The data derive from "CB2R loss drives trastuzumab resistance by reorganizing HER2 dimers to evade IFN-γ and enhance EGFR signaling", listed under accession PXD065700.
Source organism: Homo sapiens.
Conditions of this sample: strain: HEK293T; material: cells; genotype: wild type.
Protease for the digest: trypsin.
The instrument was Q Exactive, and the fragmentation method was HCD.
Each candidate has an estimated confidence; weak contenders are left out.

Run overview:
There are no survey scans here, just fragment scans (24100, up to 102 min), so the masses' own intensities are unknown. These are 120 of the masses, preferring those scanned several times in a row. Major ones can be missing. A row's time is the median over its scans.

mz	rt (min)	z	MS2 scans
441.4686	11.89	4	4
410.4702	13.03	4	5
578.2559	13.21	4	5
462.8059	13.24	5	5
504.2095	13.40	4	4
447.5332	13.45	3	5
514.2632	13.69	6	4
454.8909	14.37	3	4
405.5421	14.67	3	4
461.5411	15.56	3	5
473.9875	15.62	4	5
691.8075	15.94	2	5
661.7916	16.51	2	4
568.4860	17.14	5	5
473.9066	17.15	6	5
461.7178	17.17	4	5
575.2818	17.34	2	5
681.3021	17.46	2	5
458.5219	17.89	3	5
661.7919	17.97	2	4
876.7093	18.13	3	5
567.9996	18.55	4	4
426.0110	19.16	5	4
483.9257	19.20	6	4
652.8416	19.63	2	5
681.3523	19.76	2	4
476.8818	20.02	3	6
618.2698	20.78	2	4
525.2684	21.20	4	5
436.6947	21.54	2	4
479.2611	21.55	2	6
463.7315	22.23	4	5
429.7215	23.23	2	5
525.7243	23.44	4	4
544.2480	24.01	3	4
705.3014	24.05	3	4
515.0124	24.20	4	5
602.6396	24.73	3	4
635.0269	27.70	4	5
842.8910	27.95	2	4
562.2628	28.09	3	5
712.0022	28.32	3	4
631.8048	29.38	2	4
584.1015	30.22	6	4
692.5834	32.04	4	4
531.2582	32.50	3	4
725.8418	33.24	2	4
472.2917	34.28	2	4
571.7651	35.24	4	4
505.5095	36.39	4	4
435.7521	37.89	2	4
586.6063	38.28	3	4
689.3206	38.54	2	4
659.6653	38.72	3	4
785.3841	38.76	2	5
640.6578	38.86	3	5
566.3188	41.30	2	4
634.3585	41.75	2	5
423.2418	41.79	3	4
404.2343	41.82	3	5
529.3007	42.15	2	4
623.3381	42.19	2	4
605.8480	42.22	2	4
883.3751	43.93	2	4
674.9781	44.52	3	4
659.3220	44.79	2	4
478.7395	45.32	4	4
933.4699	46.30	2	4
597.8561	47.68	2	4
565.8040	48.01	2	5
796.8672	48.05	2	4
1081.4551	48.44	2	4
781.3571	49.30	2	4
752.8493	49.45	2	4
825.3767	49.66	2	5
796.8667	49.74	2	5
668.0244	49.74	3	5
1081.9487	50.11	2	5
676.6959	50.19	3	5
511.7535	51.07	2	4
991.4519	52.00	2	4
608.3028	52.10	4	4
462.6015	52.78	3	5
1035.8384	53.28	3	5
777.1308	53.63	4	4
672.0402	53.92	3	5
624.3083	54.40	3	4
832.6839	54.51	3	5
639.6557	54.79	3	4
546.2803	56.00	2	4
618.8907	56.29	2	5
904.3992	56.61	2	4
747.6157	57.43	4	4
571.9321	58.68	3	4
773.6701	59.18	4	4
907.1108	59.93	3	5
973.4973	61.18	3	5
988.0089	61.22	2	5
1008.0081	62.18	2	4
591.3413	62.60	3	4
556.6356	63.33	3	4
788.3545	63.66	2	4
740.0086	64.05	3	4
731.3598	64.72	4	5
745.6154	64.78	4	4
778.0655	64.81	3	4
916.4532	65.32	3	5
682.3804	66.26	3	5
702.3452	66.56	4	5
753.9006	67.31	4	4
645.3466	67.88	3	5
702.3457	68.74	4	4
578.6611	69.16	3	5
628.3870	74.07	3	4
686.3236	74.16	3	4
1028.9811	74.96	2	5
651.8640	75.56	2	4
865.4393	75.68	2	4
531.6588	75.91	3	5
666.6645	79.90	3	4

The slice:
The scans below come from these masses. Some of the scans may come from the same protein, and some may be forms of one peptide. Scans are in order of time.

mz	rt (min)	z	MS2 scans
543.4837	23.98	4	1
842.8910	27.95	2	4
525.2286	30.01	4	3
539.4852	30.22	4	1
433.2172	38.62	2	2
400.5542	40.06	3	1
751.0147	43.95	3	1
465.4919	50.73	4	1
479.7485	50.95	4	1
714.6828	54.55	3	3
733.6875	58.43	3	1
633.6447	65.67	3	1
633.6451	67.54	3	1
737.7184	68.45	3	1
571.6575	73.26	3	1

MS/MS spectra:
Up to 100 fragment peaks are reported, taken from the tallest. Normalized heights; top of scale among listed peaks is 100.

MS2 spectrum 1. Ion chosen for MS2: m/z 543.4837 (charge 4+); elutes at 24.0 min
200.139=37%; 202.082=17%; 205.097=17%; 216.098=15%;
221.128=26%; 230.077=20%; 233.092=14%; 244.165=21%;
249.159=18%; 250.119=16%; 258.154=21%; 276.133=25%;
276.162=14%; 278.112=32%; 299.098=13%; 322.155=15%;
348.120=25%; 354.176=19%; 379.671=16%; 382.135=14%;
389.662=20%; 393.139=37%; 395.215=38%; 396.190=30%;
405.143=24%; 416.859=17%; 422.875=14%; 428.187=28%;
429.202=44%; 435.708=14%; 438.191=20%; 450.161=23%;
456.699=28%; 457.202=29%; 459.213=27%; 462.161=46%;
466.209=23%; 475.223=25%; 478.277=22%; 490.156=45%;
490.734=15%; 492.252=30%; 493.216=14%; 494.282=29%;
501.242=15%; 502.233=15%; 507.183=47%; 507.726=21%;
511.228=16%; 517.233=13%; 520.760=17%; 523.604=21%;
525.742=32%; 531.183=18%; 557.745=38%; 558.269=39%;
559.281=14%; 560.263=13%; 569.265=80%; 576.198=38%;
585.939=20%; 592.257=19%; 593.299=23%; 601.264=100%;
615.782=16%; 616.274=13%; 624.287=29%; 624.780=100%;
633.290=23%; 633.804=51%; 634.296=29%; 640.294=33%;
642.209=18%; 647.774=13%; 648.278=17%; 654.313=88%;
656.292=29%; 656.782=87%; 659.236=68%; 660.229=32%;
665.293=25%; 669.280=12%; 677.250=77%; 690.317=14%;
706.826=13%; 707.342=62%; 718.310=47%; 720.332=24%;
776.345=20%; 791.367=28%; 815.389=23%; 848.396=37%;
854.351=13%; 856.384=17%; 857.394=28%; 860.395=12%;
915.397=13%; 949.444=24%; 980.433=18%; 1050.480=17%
Match: (+57.02)-YGDGGSTFQSTTGHC(+57.02)VHM(+15.99)R, probability 70%
Protein: Heterogeneous nuclear ribonucleoprotein H (HNRNPH1, P31943), if the peptide is right
Peak identities:
  202.082 internal GGS
  230.077 internal GDG
  250.119 a2
  258.154 y2-CH4SO
  278.112 b2
  322.155 y2
  393.139 b3
  395.215 y3-CH4SO
  396.190 y6-CH4SO++
  428.187 y6++
  450.161 b4
  456.699 y7++
  457.202 y7++ isotope
  459.213 y3
  494.282 y4-CH4SO
  507.183 b5
  557.745 y9++
  569.265 y10-CH4SO++
  576.198 b6-H2O
  592.257 y10-H2O++
  601.264 y10++
  633.290 y11-CH4SO++
  654.313 y5-CH4SO
  656.292 y11-H2O++
  656.782 y11-NH3++
  665.293 y11++
  677.250 b7-H2O
  718.310 y5
  791.367 y6-CH4SO
  848.396 y7-CH4SO
  949.444 y8-CH4SO

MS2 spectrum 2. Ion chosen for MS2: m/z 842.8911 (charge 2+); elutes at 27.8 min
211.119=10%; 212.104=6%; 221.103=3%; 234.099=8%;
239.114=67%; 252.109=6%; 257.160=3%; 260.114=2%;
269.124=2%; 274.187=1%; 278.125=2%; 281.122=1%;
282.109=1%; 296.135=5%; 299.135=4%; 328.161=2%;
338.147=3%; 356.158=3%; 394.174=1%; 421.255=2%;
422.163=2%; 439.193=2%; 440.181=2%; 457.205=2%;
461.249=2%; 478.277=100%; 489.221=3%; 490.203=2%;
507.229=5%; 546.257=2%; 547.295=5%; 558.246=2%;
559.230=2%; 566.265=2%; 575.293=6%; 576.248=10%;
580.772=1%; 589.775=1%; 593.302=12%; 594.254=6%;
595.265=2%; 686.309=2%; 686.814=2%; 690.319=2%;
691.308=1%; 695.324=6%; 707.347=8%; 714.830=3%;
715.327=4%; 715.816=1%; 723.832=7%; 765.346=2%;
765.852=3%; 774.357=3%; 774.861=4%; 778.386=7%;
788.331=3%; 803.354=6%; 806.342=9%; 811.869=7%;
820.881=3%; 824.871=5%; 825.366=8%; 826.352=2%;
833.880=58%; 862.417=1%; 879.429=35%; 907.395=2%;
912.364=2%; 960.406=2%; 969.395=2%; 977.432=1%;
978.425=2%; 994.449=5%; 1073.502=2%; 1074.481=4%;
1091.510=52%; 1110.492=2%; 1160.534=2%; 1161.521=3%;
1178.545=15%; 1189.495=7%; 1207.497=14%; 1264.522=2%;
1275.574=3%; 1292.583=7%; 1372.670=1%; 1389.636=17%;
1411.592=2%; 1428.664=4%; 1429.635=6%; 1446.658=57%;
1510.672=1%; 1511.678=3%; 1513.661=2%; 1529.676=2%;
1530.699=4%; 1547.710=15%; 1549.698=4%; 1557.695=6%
Match: HTGPNSPDTANDGFVR, probability 99%
Protein: Heterogeneous nuclear ribonucleoprotein H (HNRNPH1, P31943) (or a close relative)
Peak identities:
  211.119 a2
  212.104 internal PN
  221.103 b2-H2O
  239.114 b2
  257.160 y2-NH3
  269.124 internal GPN
  274.187 y2
  278.125 b3-H2O
  281.122 internal PNS-H2O
  296.135 b3
  299.135 internal PNS
  356.158 internal GPNS
  421.255 y3
  461.249 y4-NH3
  478.277 y4
  489.221 b5-H2O
  490.203 b5-NH3
  507.229 b5
  546.257 y10++
  575.293 y5-H2O
  576.248 b6-H2O
  580.772 y11-H2O++
  589.775 y11++
  593.302 y5
  686.309 y13-H2O++
  686.814 y13-NH3++
  690.319 y6-NH3
  691.308 b7
  695.324 y13++
  707.347 y6
  714.830 y14-H2O++
  715.327 y14-NH3++
  723.832 y14++
  765.346 y15-H2O++
  765.852 y15-NH3++
  774.357 y15++
  774.861 y15++ isotope
  778.386 y7
  788.331 b8-H2O
  806.342 b8
  833.880 p-H2O++
  879.429 y8
  907.395 b9
  960.406 b10-H2O
  977.432 y9-NH3
  978.425 b10
  994.449 y9
  1073.502 y10-H2O
  1091.510 y10
  1160.534 y11-H2O
  1161.521 y11-NH3
  1178.545 y11
  1189.495 b12-H2O
  1207.497 b12
  1264.522 b13
  1292.583 y12
  1389.636 y13
  1411.592 b14
  1429.635 y14-NH3
  1446.658 y14
  1547.710 y15

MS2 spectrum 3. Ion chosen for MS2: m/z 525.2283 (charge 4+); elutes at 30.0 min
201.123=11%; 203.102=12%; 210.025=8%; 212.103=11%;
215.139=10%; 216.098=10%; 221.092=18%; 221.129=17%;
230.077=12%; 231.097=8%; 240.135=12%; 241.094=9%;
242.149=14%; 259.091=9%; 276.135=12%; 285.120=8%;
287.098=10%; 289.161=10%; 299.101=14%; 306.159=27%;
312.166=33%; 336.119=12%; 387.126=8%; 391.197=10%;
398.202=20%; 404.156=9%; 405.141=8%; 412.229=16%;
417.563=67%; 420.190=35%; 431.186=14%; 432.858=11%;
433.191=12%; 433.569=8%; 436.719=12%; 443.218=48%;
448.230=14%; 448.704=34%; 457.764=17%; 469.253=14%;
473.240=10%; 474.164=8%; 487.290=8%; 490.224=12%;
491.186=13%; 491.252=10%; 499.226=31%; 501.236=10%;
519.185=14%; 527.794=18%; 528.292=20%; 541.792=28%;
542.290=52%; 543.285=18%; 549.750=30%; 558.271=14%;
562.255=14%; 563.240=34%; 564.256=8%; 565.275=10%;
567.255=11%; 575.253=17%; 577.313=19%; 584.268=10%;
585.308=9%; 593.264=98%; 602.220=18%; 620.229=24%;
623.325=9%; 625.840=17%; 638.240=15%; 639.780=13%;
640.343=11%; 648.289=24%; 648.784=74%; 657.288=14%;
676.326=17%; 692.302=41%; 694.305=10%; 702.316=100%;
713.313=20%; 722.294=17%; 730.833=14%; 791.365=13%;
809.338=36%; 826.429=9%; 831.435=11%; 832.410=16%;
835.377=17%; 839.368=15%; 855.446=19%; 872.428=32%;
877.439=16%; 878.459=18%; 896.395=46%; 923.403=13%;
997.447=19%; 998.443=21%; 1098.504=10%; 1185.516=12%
Match: YGDGGSTFQSTTGHC(+57.02)VHMR, probability 99%
Protein: Heterogeneous nuclear ribonucleoprotein H (HNRNPH1, P31943)
Peak identities:
  203.102 internal TT
  216.098 internal QS
  221.092 b2
  230.077 internal GDG
  276.135 internal FQ
  287.098 internal GDGG
  306.159 y2
  336.119 b3
  420.190 y6++
  443.218 y3
  448.704 y7++
  490.224 y8-H2O++
  499.226 y8++
  519.185 b6-H2O
  542.290 y4
  549.750 y9++
  584.268 y10-H2O++
  593.264 y10++
  620.229 b7-H2O
  638.240 b7
  648.289 y11-H2O++
  648.784 y11-NH3++
  657.288 y11++
  702.316 y5
  730.833 y12++
  839.368 y6
  896.395 y7
  997.447 y8
  998.443 y8 isotope
  1098.504 y9
  1185.516 y10

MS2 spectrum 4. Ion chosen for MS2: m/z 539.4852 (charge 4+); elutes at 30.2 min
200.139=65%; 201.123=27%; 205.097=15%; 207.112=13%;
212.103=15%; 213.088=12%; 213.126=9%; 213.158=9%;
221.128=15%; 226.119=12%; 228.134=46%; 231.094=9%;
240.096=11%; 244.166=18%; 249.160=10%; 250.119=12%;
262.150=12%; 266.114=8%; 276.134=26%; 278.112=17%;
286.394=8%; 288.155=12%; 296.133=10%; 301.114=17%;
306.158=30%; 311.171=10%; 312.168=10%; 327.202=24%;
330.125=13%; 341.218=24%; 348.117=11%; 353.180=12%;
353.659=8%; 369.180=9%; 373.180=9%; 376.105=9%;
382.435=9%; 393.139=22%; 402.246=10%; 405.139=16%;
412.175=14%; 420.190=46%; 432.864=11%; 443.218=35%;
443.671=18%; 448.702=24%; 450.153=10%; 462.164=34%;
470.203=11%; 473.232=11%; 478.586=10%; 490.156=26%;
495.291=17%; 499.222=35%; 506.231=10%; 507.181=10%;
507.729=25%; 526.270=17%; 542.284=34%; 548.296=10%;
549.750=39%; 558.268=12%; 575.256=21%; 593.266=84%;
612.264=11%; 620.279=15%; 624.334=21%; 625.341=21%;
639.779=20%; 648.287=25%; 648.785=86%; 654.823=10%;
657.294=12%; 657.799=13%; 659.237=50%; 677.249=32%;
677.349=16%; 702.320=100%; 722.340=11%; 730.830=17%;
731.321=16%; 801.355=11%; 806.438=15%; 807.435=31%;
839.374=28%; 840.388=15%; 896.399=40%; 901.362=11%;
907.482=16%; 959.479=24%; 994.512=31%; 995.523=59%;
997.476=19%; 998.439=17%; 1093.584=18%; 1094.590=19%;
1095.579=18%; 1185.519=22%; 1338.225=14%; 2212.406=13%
Compared with scan 3, this peptide measures about 57.03 Da heavier. Recurring here: scan 3's y7, y7++, y8++, y9++, y10, y10++, y11++ and y12++. Moved by the same mass: that scan's b2 to 278.112, b3 to 393.139.
Match: (+57.02)-YGDGGSTFQSTTGHC(+57.02)VHMR, probability 65%
Protein: Heterogeneous nuclear ribonucleoprotein H (HNRNPH1, P31943), if the peptide is right
Peak identities:
  250.119 a2
  278.112 b2
  296.133 internal TGH
  306.158 y2
  393.139 b3
  420.190 y6++
  443.218 y3
  448.702 y7++
  470.203 y17++++
  499.222 y8++
  507.181 b5
  542.284 y4
  549.750 y9++
  593.266 y10++
  648.287 y11-H2O++
  648.785 y11-NH3++
  657.294 y11++
  657.799 y11++ isotope
  677.249 b7-H2O
  702.320 y5
  730.830 y12++
  839.374 y6
  896.399 y7
  1185.519 y10

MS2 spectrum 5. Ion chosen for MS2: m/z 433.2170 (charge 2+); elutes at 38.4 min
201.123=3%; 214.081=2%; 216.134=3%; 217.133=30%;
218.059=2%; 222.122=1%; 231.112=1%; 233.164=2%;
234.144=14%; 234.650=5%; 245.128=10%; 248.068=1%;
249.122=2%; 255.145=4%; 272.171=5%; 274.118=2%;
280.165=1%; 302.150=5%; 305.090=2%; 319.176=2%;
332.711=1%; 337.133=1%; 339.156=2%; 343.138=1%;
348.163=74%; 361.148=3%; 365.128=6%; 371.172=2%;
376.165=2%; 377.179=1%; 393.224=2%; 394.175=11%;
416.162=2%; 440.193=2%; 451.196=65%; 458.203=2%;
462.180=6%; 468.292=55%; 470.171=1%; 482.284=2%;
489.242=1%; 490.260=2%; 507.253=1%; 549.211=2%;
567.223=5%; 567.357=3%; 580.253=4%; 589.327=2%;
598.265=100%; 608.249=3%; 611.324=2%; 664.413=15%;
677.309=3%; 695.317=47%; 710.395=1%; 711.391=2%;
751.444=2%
Match: GLPFGC(+57.02)SK, probability 99%
Protein: Heterogeneous nuclear ribonucleoprotein H (HNRNPH1, P31943) (or a close relative)
Peak identities:
  216.134 y2-H2O
  217.133 internal PF-CO
  218.059 internal GC(+57.02)
  234.144 y2
  245.128 internal PF
  248.068 internal C(+57.02)S
  302.150 internal PFG
  305.090 internal GC(+57.02)S
  339.156 y6-H2O++
  348.163 y6++
  365.128 internal FGC(+57.02)
  376.165 y3-H2O
  394.175 y3
  451.196 y4
  462.180 internal PFGC(+57.02)
  549.211 internal PFGC(+57.02)S
  580.253 y5-H2O
  598.265 y5
  677.309 y6-H2O
  695.317 y6
Likely interfering peptide: LSPVPVPR (2+), giving b2 201.123, y2 272.171, y4 468.292, y5 567.357, y6 664.413, y7 751.444

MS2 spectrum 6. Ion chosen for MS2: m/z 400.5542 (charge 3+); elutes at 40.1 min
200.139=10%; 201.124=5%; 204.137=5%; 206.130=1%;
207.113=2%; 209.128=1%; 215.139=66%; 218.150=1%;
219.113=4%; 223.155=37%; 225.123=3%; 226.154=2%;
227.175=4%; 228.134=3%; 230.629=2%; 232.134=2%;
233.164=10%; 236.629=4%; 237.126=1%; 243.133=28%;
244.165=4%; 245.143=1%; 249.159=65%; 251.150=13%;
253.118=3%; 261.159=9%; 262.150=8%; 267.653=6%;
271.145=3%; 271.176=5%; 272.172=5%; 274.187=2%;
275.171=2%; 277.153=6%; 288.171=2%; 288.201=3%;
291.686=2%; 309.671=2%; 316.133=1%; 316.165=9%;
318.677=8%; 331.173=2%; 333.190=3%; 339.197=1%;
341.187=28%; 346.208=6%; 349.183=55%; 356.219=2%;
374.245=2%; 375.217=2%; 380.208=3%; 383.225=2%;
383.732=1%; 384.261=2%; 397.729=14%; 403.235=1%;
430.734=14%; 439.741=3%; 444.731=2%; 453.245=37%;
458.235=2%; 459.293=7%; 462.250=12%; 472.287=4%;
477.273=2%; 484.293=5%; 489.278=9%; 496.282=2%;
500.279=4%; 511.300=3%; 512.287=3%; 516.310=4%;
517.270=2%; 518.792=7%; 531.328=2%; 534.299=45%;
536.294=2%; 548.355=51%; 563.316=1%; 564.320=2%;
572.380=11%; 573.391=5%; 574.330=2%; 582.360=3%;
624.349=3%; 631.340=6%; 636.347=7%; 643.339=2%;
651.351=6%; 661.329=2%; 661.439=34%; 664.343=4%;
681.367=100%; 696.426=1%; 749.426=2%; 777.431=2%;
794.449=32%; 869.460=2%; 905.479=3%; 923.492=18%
Match: YIEIFK(+57.02)SSR, probability 90%
Protein: Heterogeneous nuclear ribonucleoprotein H (HNRNPH1, P31943) (or a close relative)
Peak identities:
  215.139 internal IE-CO
  225.123 internal IE-H2O
  233.164 internal IF-CO
  243.133 internal IE
  249.159 a2
  261.159 internal IF
  262.150 y2
  267.653 y4++
  277.153 b2
  331.173 y3-H2O
  333.190 internal FK(+57.02)
  341.187 y5++
  349.183 y3
  356.219 internal IEI
  397.729 y6++
  453.245 y7-H2O++
  462.250 y7++
  517.270 y4-NH3
  518.792 y8++
  534.299 y4
  664.343 y5-NH3
  681.367 y5
  777.431 y6-NH3
  794.449 y6
  905.479 y7-H2O
  923.492 y7

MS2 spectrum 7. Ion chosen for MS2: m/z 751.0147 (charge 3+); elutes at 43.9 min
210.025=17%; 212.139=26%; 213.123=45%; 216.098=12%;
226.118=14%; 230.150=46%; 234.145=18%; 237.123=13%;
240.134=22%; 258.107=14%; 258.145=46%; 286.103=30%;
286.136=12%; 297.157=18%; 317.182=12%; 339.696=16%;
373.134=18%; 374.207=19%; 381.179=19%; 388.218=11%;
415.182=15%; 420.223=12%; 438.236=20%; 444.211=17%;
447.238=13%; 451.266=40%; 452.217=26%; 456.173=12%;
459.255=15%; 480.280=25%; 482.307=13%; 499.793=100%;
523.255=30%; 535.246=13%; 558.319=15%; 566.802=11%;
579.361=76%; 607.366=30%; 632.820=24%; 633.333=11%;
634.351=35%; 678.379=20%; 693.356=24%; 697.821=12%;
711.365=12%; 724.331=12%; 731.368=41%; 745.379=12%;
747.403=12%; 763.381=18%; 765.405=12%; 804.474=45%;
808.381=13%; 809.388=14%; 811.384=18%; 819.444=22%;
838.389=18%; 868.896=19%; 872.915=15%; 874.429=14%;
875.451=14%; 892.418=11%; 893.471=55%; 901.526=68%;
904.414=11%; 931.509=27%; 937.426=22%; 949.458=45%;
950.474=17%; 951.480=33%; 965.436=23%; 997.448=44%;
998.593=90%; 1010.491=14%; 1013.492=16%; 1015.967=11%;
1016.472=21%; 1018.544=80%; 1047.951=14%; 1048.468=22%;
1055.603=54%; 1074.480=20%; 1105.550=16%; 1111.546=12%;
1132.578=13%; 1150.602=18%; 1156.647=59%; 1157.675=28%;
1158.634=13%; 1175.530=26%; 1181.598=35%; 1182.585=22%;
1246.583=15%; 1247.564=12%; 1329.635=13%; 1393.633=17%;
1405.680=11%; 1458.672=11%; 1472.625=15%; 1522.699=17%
Match: (+57.02)-VTGEADVEFATHEDAVAAM(+15.99)SK, probability 85%
Protein: Heterogeneous nuclear ribonucleoprotein H (HNRNPH1, P31943)
Peak identities:
  230.150 a2
  234.145 y2
  240.134 b2-H2O
  258.107 internal GEA
  258.145 b2
  297.157 b3-H2O
  317.182 y3-CH4SO
  373.134 internal GEAD
  381.179 y3
  388.218 y4-CH4SO
  415.182 internal EADV
  444.211 b4
  452.217 y4
  459.255 y5-CH4SO
  523.255 y5
  693.356 y7
  808.381 y8
  811.384 y15++
  868.896 y16++
  904.414 y17++
  937.426 y9
  997.448 y19++
  1010.491 y10-CH4SO
  1015.967 y20-CH4SO++
  1016.472 y20-CH4SO++ isotope
  1047.951 y20++
  1074.480 y10
  1175.530 y11
  1246.583 y12
  1329.635 y13-CH4SO
  1393.633 y13
  1522.699 y14

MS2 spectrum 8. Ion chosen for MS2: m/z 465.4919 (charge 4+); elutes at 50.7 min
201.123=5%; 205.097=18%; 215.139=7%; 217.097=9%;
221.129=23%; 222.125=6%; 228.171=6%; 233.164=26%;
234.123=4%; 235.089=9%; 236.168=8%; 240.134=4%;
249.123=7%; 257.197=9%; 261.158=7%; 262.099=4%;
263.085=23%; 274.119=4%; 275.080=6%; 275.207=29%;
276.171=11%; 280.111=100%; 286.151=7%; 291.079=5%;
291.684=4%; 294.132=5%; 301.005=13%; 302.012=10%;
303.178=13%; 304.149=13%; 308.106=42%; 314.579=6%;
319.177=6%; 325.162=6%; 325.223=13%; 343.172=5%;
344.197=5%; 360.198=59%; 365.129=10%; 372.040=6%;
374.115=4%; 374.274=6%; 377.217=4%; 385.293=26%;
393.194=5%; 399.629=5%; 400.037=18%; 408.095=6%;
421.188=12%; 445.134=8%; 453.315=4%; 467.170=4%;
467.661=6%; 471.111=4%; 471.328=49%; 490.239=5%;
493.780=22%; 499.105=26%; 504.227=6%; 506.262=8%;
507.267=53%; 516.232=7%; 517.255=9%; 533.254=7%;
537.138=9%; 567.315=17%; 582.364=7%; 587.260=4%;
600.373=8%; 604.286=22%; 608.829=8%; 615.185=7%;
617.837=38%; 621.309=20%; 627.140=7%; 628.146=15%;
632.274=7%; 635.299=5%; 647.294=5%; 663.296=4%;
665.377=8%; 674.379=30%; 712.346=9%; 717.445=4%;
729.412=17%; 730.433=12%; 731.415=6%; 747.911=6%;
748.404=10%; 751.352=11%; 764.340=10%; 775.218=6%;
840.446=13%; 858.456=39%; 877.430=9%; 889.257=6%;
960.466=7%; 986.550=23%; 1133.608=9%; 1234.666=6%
Match: GFC(+57.02)FITFKEEEPVKK, probability 99%
Protein: Heterogeneous nuclear ribonucleoprotein D0 (HNRNPD, Q14103)
Peak identities:
  205.097 b2
  236.168 y4++
  257.197 y2-H2O
  275.207 y2
  291.684 y5-H2O++
  325.223 internal PVK
  365.129 b3
  374.274 y3
  377.217 internal TFK
  421.188 internal C(+57.02)FI
  453.315 y4-H2O
  471.328 y4
  493.780 y8++
  506.262 internal TFKE
  516.232 internal KEEE
  567.315 y9++
  582.364 y5-H2O
  600.373 y5
  608.829 y10-H2O++
  617.837 y10++
  665.377 y11-H2O++
  674.379 y11++
  729.412 y6
  747.911 y12++
  840.446 y7-H2O
  858.456 y7
  986.550 y8
  1234.666 y10

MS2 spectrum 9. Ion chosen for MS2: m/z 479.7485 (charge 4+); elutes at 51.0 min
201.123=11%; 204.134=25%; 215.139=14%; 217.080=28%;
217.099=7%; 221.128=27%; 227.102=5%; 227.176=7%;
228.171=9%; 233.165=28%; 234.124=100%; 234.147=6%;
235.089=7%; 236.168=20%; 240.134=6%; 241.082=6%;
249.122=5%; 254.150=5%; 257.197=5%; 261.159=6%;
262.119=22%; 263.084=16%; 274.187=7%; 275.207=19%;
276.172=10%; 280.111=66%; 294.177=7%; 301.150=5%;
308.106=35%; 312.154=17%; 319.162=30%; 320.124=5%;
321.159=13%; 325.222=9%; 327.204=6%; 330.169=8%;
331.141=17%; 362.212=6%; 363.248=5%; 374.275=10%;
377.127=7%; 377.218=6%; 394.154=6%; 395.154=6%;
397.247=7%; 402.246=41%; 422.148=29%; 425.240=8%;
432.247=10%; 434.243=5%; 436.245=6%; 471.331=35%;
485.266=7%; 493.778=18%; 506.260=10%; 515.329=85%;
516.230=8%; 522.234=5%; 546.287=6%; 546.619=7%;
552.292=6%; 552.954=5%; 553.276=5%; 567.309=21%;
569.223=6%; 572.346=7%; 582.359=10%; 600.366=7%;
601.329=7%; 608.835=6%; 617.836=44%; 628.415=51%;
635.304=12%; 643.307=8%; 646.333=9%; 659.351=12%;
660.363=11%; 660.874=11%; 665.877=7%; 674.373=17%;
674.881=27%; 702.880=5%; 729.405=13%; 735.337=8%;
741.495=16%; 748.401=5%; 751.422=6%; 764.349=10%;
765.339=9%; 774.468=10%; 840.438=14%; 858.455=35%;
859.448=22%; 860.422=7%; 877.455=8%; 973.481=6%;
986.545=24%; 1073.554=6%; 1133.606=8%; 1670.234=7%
Compared with scan 8, this peptide measures about 57.03 Da heavier. Recurring here: scan 8's y5, y6, y7, y8, y8++, y9++, y10++ and y11++. Moved by the same mass: that scan's b2 to 262.119, b3 to 422.148.
Match: (+57.02)-GFC(+57.02)FITFKEEEPVKK, probability 65%
Protein: Heterogeneous nuclear ribonucleoprotein D0 (HNRNPD, Q14103), if the peptide is right
Peak identities:
  234.124 a2
  236.168 y4++
  257.197 y2-H2O
  262.119 b2
  275.207 y2
  325.222 internal PVK
  374.275 y3
  377.218 internal TFK
  394.154 a3
  422.148 b3
  471.331 y4
  485.266 y8-NH3++
  493.778 y8++
  506.260 internal TFKE
  516.230 internal KEEE
  522.234 internal C(+57.02)FIT
  552.292 y13+++
  567.309 y9++
  569.223 b4
  582.359 y5-H2O
  600.366 y5
  608.835 y10-H2O++
  617.836 y10++
  665.877 y11-NH3++
  674.373 y11++
  674.881 y11++ isotope
  729.405 y6
  765.339 b6-H2O
  840.438 y7-H2O
  858.455 y7
  986.545 y8
  1133.606 y9

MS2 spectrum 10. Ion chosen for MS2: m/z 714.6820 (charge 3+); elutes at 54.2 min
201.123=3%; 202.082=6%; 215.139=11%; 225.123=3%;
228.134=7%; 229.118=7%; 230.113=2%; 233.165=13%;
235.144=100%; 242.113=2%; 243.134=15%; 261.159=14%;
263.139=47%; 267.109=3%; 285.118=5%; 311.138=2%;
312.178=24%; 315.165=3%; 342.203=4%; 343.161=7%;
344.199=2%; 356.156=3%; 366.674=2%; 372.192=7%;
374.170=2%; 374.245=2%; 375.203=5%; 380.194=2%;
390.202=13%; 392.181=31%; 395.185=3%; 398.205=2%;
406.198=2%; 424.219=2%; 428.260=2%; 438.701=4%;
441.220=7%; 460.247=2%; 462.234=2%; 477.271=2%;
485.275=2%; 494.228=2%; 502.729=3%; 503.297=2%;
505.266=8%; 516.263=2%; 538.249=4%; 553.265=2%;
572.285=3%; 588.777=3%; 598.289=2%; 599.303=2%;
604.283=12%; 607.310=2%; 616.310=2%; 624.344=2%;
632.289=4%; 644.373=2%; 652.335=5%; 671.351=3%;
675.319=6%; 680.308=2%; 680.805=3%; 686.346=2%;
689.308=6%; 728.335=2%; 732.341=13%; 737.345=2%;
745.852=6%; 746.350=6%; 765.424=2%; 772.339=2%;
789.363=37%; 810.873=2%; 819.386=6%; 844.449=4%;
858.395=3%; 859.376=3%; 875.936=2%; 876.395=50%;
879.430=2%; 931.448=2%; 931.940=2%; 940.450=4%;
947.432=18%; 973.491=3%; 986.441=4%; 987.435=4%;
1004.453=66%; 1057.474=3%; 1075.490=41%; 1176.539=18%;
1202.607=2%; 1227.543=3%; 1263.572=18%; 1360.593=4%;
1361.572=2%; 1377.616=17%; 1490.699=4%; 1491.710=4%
Match: YVELFLNSTAGASGGAYEHR, probability 99%
Protein: Heterogeneous nuclear ribonucleoprotein H (HNRNPH1, P31943)
Peak identities:
  201.123 internal VE-CO
  202.082 internal NS
  215.139 internal EL-CO
  225.123 internal EL-H2O
  228.134 internal LN
  229.118 internal VE
  230.113 internal TAG
  233.165 internal LF-CO
  235.144 a2
  243.134 internal EL
  261.159 internal LF
  263.139 b2
  267.109 internal EH
  312.178 y2
  315.165 internal LNS
  342.203 internal VEL
  366.674 y6++
  372.192 internal ELF-H2O
  374.170 b3-H2O
  374.245 internal LFL
  375.203 internal FLN
  390.202 internal ELF
  392.181 b3
  395.185 y7++
  438.701 y8++
  441.220 y3
  462.234 internal FLNS
  477.271 a4
  502.729 y10++
  505.266 b4
  538.249 y11++
  588.777 y12++
  604.283 y4
  632.289 y13++
  652.335 b5
  675.319 y5
  680.308 y14-H2O++
  680.805 y14-H2O++ isotope
  689.308 y14++
  732.341 y6
  737.345 y15-NH3++
  745.852 y15++
  746.350 y15++ isotope
  765.424 b6
  772.339 y7-NH3
  789.363 y7
  810.873 y16-NH3++
  819.386 y16++
  859.376 y8-NH3
  875.936 y17++
  876.395 y8
  931.448 y18-H2O++
  931.940 y18-NH3++
  940.450 y18++
  947.432 y9
  986.441 y10-H2O
  987.435 y10-NH3
  1004.453 y10
  1057.474 y11-H2O
  1075.490 y11
  1176.539 y12
  1263.572 y13
  1360.593 y14-NH3
  1377.616 y14
  1490.699 y15
  1491.710 y15 isotope

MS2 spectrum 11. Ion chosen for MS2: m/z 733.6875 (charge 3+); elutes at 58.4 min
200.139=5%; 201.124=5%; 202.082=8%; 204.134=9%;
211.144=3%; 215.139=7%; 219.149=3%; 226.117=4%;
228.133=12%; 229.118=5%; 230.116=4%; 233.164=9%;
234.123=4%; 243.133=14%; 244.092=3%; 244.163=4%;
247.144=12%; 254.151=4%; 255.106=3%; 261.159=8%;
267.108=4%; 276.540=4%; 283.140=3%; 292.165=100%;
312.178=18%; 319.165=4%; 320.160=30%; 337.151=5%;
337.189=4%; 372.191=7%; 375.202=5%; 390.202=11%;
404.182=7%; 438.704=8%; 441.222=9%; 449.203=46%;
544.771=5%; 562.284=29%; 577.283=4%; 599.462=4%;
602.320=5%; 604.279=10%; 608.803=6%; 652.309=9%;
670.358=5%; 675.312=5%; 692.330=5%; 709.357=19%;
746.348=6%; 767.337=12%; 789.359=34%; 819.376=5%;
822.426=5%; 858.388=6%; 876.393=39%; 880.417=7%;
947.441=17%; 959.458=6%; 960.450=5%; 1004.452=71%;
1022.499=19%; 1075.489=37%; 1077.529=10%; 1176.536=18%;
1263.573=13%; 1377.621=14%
Relative to scan 10, the neutral mass is about 57.02 Da heavier. Shared peaks include that scan's y8++, y9, y10, y11, y12, y13, y14 and y16++. Moved by the same mass: that scan's b2 to 320.160, b3 to 449.203, b4 to 562.284, b5 to 709.357, b6 to 822.426.
Match: (+57.02)-YVELFLNSTAGASGGAYEHR, probability 75%
Protein: Heterogeneous nuclear ribonucleoprotein H (HNRNPH1, P31943), if the peptide is right
Peak identities:
  200.139 internal LN-CO
  201.124 internal VE-CO
  202.082 internal NS
  215.139 internal EL-CO
  228.133 internal LN
  229.118 internal VE
  233.164 internal LF-CO
  243.133 internal EL
  261.159 internal LF
  267.108 internal EH
  292.165 a2
  312.178 y2
  320.160 b2
  372.191 internal ELF-H2O
  375.202 internal FLN
  390.202 internal ELF
  438.704 y8++
  441.222 y3
  449.203 b3
  562.284 b4
  604.279 y4
  675.312 y5
  709.357 b5
  789.359 y7
  819.376 y16++
  822.426 b6
  858.388 y8-H2O
  876.393 y8
  947.441 y9
  1004.452 y10
  1075.489 y11
  1176.536 y12
  1263.573 y13
  1377.621 y14

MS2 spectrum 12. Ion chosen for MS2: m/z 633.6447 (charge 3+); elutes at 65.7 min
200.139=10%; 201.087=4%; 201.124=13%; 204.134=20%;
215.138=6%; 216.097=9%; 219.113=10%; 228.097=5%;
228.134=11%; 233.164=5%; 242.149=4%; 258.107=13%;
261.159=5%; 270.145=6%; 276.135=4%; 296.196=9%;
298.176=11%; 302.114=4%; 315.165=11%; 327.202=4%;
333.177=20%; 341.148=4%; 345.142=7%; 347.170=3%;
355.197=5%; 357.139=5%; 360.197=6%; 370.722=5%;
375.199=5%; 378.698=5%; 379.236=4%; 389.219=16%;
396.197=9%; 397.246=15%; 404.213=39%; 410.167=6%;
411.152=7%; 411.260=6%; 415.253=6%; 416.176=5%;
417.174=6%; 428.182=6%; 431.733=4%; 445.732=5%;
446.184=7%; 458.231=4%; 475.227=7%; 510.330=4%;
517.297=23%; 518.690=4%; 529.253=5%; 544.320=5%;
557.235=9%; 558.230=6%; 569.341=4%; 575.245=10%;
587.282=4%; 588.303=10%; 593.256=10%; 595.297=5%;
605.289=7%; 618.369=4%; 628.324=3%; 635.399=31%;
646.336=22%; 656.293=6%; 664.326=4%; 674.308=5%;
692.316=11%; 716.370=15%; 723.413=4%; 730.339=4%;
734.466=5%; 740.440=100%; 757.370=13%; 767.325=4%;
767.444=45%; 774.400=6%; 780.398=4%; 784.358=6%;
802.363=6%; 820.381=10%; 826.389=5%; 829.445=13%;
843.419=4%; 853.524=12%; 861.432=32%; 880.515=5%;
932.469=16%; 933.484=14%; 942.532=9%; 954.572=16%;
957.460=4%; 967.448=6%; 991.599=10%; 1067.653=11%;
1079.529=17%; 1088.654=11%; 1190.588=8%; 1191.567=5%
Match: STGEAFVQFASQEIAE(+57.02)K, probability 40%; else STGEAFVQFASQEIAEK(+57.02), probability 35%
Positional isomers that this scan does not fully resolve.
Protein: Heterogeneous nuclear ribonucleoprotein H (HNRNPH1, P31943) (or a close relative), if the peptide is right
Peak identities (best match):
  228.097 b3-H2O
  258.107 internal GEA
  315.165 y2-H2O
  333.177 y2
  345.142 internal SQE
  347.170 internal QFA
  357.139 b4-H2O
  378.698 y6-H2O++
  404.213 y3
  416.176 internal ASQE
  428.182 b5-H2O
  446.184 b5
  517.297 y4
  575.245 b6-H2O
  593.256 b6
  595.297 y10-H2O++
  628.324 y5-H2O
  646.336 y5
  664.326 a7
  674.308 b7-H2O
  692.316 b7
  757.370 y6-NH3
  774.400 y6
  802.363 b8-H2O
  820.381 b8
  843.419 y7-H2O
  861.432 y7
  932.469 y8
  967.448 b9
  1079.529 y9

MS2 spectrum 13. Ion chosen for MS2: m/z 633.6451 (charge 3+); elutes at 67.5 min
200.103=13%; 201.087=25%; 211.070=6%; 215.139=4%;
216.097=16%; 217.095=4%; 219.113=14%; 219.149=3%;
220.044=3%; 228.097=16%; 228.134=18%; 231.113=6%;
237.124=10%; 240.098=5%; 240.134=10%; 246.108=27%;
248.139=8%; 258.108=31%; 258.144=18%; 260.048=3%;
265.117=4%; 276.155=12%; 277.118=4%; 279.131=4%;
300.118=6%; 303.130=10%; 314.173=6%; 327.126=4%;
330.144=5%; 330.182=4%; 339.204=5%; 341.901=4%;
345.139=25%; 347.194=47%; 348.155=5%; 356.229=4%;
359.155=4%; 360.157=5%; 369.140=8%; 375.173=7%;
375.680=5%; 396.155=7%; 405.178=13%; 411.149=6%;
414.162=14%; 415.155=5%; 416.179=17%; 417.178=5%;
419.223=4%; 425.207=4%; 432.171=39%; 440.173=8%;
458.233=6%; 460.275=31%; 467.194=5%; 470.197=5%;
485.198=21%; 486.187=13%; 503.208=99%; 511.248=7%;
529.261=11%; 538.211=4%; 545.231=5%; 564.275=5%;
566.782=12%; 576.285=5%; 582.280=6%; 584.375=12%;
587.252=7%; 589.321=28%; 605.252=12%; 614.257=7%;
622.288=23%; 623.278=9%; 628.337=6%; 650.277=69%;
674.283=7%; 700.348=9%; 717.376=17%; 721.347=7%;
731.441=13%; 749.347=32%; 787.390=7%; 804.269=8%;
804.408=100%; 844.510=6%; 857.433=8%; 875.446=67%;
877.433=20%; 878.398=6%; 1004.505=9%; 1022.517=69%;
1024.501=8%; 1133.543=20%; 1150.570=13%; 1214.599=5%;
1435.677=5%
Match: (+57.02)-STGEAFVQFASQEIAEK, probability 70%
Protein: Heterogeneous nuclear ribonucleoprotein H (HNRNPH1, P31943) (or a close relative), if the peptide is right
Peak identities:
  201.087 internal EA
  216.097 internal SQ
  219.113 internal AF
  228.097 b2-H2O
  228.134 internal VQ
  240.098 internal QE-H2O
  246.108 b2
  258.108 internal QE
  258.144 y2-H2O
  276.155 y2
  303.130 b3
  314.173 internal EIA
  327.126 internal SQE-H2O
  330.144 internal EAF-H2O
  345.139 internal SQE
  347.194 y3
  348.155 internal EAF
  359.155 internal TGEA
  405.178 internal GEAF
  414.162 b4-H2O
  416.179 internal ASQE
  432.171 b4
  460.275 y4
  485.198 b5-H2O
  503.208 b5
  566.782 y10-H2O++
  589.321 y5
  650.277 b6
  700.348 y6-NH3
  717.376 y6
  721.347 a7
  749.347 b7
  804.408 y7
  857.433 y8-H2O
  875.446 y8
  1004.505 y9-H2O
  1022.517 y9
  1133.543 y10-NH3
  1150.570 y10

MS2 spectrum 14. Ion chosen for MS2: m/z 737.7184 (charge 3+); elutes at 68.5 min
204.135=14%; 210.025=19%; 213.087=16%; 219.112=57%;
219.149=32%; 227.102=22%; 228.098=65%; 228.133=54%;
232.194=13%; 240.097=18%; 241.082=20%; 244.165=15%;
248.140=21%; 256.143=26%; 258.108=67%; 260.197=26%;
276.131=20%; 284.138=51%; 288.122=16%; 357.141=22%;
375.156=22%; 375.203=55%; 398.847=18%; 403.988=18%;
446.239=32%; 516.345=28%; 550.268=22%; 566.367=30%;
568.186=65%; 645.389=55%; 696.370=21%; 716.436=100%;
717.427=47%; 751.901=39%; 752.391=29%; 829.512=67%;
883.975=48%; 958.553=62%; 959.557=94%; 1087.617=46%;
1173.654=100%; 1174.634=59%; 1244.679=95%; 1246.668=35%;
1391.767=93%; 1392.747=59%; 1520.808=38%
Match: STGEAFVQFASQEIAEK(+57.02)ALK, probability 60%; else STGEAFVQFASQEIAE(+57.02)KALK, probability 5%; else STGEAFVQFASQEIAEKALK(+57.02), probability 5%
Positional isomers that this scan does not fully resolve.
Protein: Heterogeneous nuclear ribonucleoprotein H (HNRNPH1, P31943) (or a close relative), if the peptide is right
Peak identities (best match):
  219.112 internal AF
  228.098 b3-H2O
  228.133 internal VQ
  240.097 internal QE-H2O
  248.140 internal QF-CO
  258.108 internal QE
  260.197 y2
  276.131 internal QF
  357.141 b4-H2O
  375.156 b4
  375.203 internal FVQ
  446.239 internal AFVQ
  516.345 y4
  645.389 y5
  696.370 y12++
  716.436 y6
  751.901 y13-NH3++
  829.512 y7
  958.553 y8
  1173.654 y10
  1244.679 y11
  1391.767 y12

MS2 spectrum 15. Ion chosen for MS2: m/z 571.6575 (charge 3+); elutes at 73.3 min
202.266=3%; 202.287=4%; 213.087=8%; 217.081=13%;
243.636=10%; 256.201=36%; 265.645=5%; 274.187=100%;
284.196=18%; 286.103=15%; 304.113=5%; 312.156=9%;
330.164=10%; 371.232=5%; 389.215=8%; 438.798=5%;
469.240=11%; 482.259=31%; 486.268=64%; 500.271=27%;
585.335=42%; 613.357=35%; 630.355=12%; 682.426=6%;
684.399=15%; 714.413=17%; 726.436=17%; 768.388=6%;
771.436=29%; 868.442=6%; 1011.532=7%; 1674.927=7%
Match: (+57.02)-LISEILSESVVPDVR, probability 70%
Protein: SWI/SNF-related matrix-associated actin-dependent regulator of chromatin subfamily E member 1 (SMARCE1, Q969G3), if the peptide is right
Peak identities:
  213.087 internal PD
  217.081 internal SE
  243.636 y4++
  256.201 a2
  274.187 y2
  284.196 b2
  286.103 internal SES-H2O
  304.113 internal SES
  312.156 internal VPD
  330.164 internal ISE
  371.232 b3
  389.215 y3
  469.240 y4-NH3
  482.259 b4-H2O
  486.268 y4
  500.271 b4
  585.335 y5
  613.357 b5
  684.399 y6
  726.436 b6
  771.436 y7
  1011.532 b9-H2O

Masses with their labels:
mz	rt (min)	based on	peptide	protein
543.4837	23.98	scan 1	(+57.02)-YGDGGSTFQSTTGHC(+57.02)VHM(+15.99)R (uncertain)	HNRNPH1, if the peptide is right
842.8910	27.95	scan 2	HTGPNSPDTANDGFVR	HNRNPH1 (or a close relative)
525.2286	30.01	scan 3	YGDGGSTFQSTTGHC(+57.02)VHMR	HNRNPH1
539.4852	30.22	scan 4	(+57.02)-YGDGGSTFQSTTGHC(+57.02)VHMR (uncertain)	HNRNPH1, if the peptide is right
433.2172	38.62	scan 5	GLPFGC(+57.02)SK	HNRNPH1 (or a close relative)
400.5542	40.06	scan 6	YIEIFK(+57.02)SSR	HNRNPH1 (or a close relative)
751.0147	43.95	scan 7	(+57.02)-VTGEADVEFATHEDAVAAM(+15.99)SK	HNRNPH1
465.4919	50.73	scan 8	GFC(+57.02)FITFKEEEPVKK	HNRNPD
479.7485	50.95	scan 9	(+57.02)-GFC(+57.02)FITFKEEEPVKK (uncertain)	HNRNPD, if the peptide is right
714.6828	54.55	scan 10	YVELFLNSTAGASGGAYEHR	HNRNPH1
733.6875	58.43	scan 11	(+57.02)-YVELFLNSTAGASGGAYEHR (uncertain)	HNRNPH1, if the peptide is right
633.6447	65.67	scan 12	STGEAFVQFASQEIAE(+57.02)K (only a guess)	HNRNPH1 (or a close relative), if the peptide is right
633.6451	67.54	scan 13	(+57.02)-STGEAFVQFASQEIAEK (uncertain)	HNRNPH1 (or a close relative), if the peptide is right
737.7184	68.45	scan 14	STGEAFVQFASQEIAEK(+57.02)ALK (uncertain)	HNRNPH1 (or a close relative), if the peptide is right
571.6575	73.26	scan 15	(+57.02)-LISEILSESVVPDVR (uncertain)	SMARCE1, if the peptide is right

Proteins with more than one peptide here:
- Scans 2, 3, 5, 6, 7 and 10: 6 peptides of Heterogeneous nuclear ribonucleoprotein H (HNRNPH1, P31943). These scans cover residues 99-114, 117-124, 180-188, 276-294, 327-347 and 356-375 of its 449 residues. 3 of the peptides could also come from a close relative. Scans 1, 4, 11, 12, 13 and 14 may belong here too.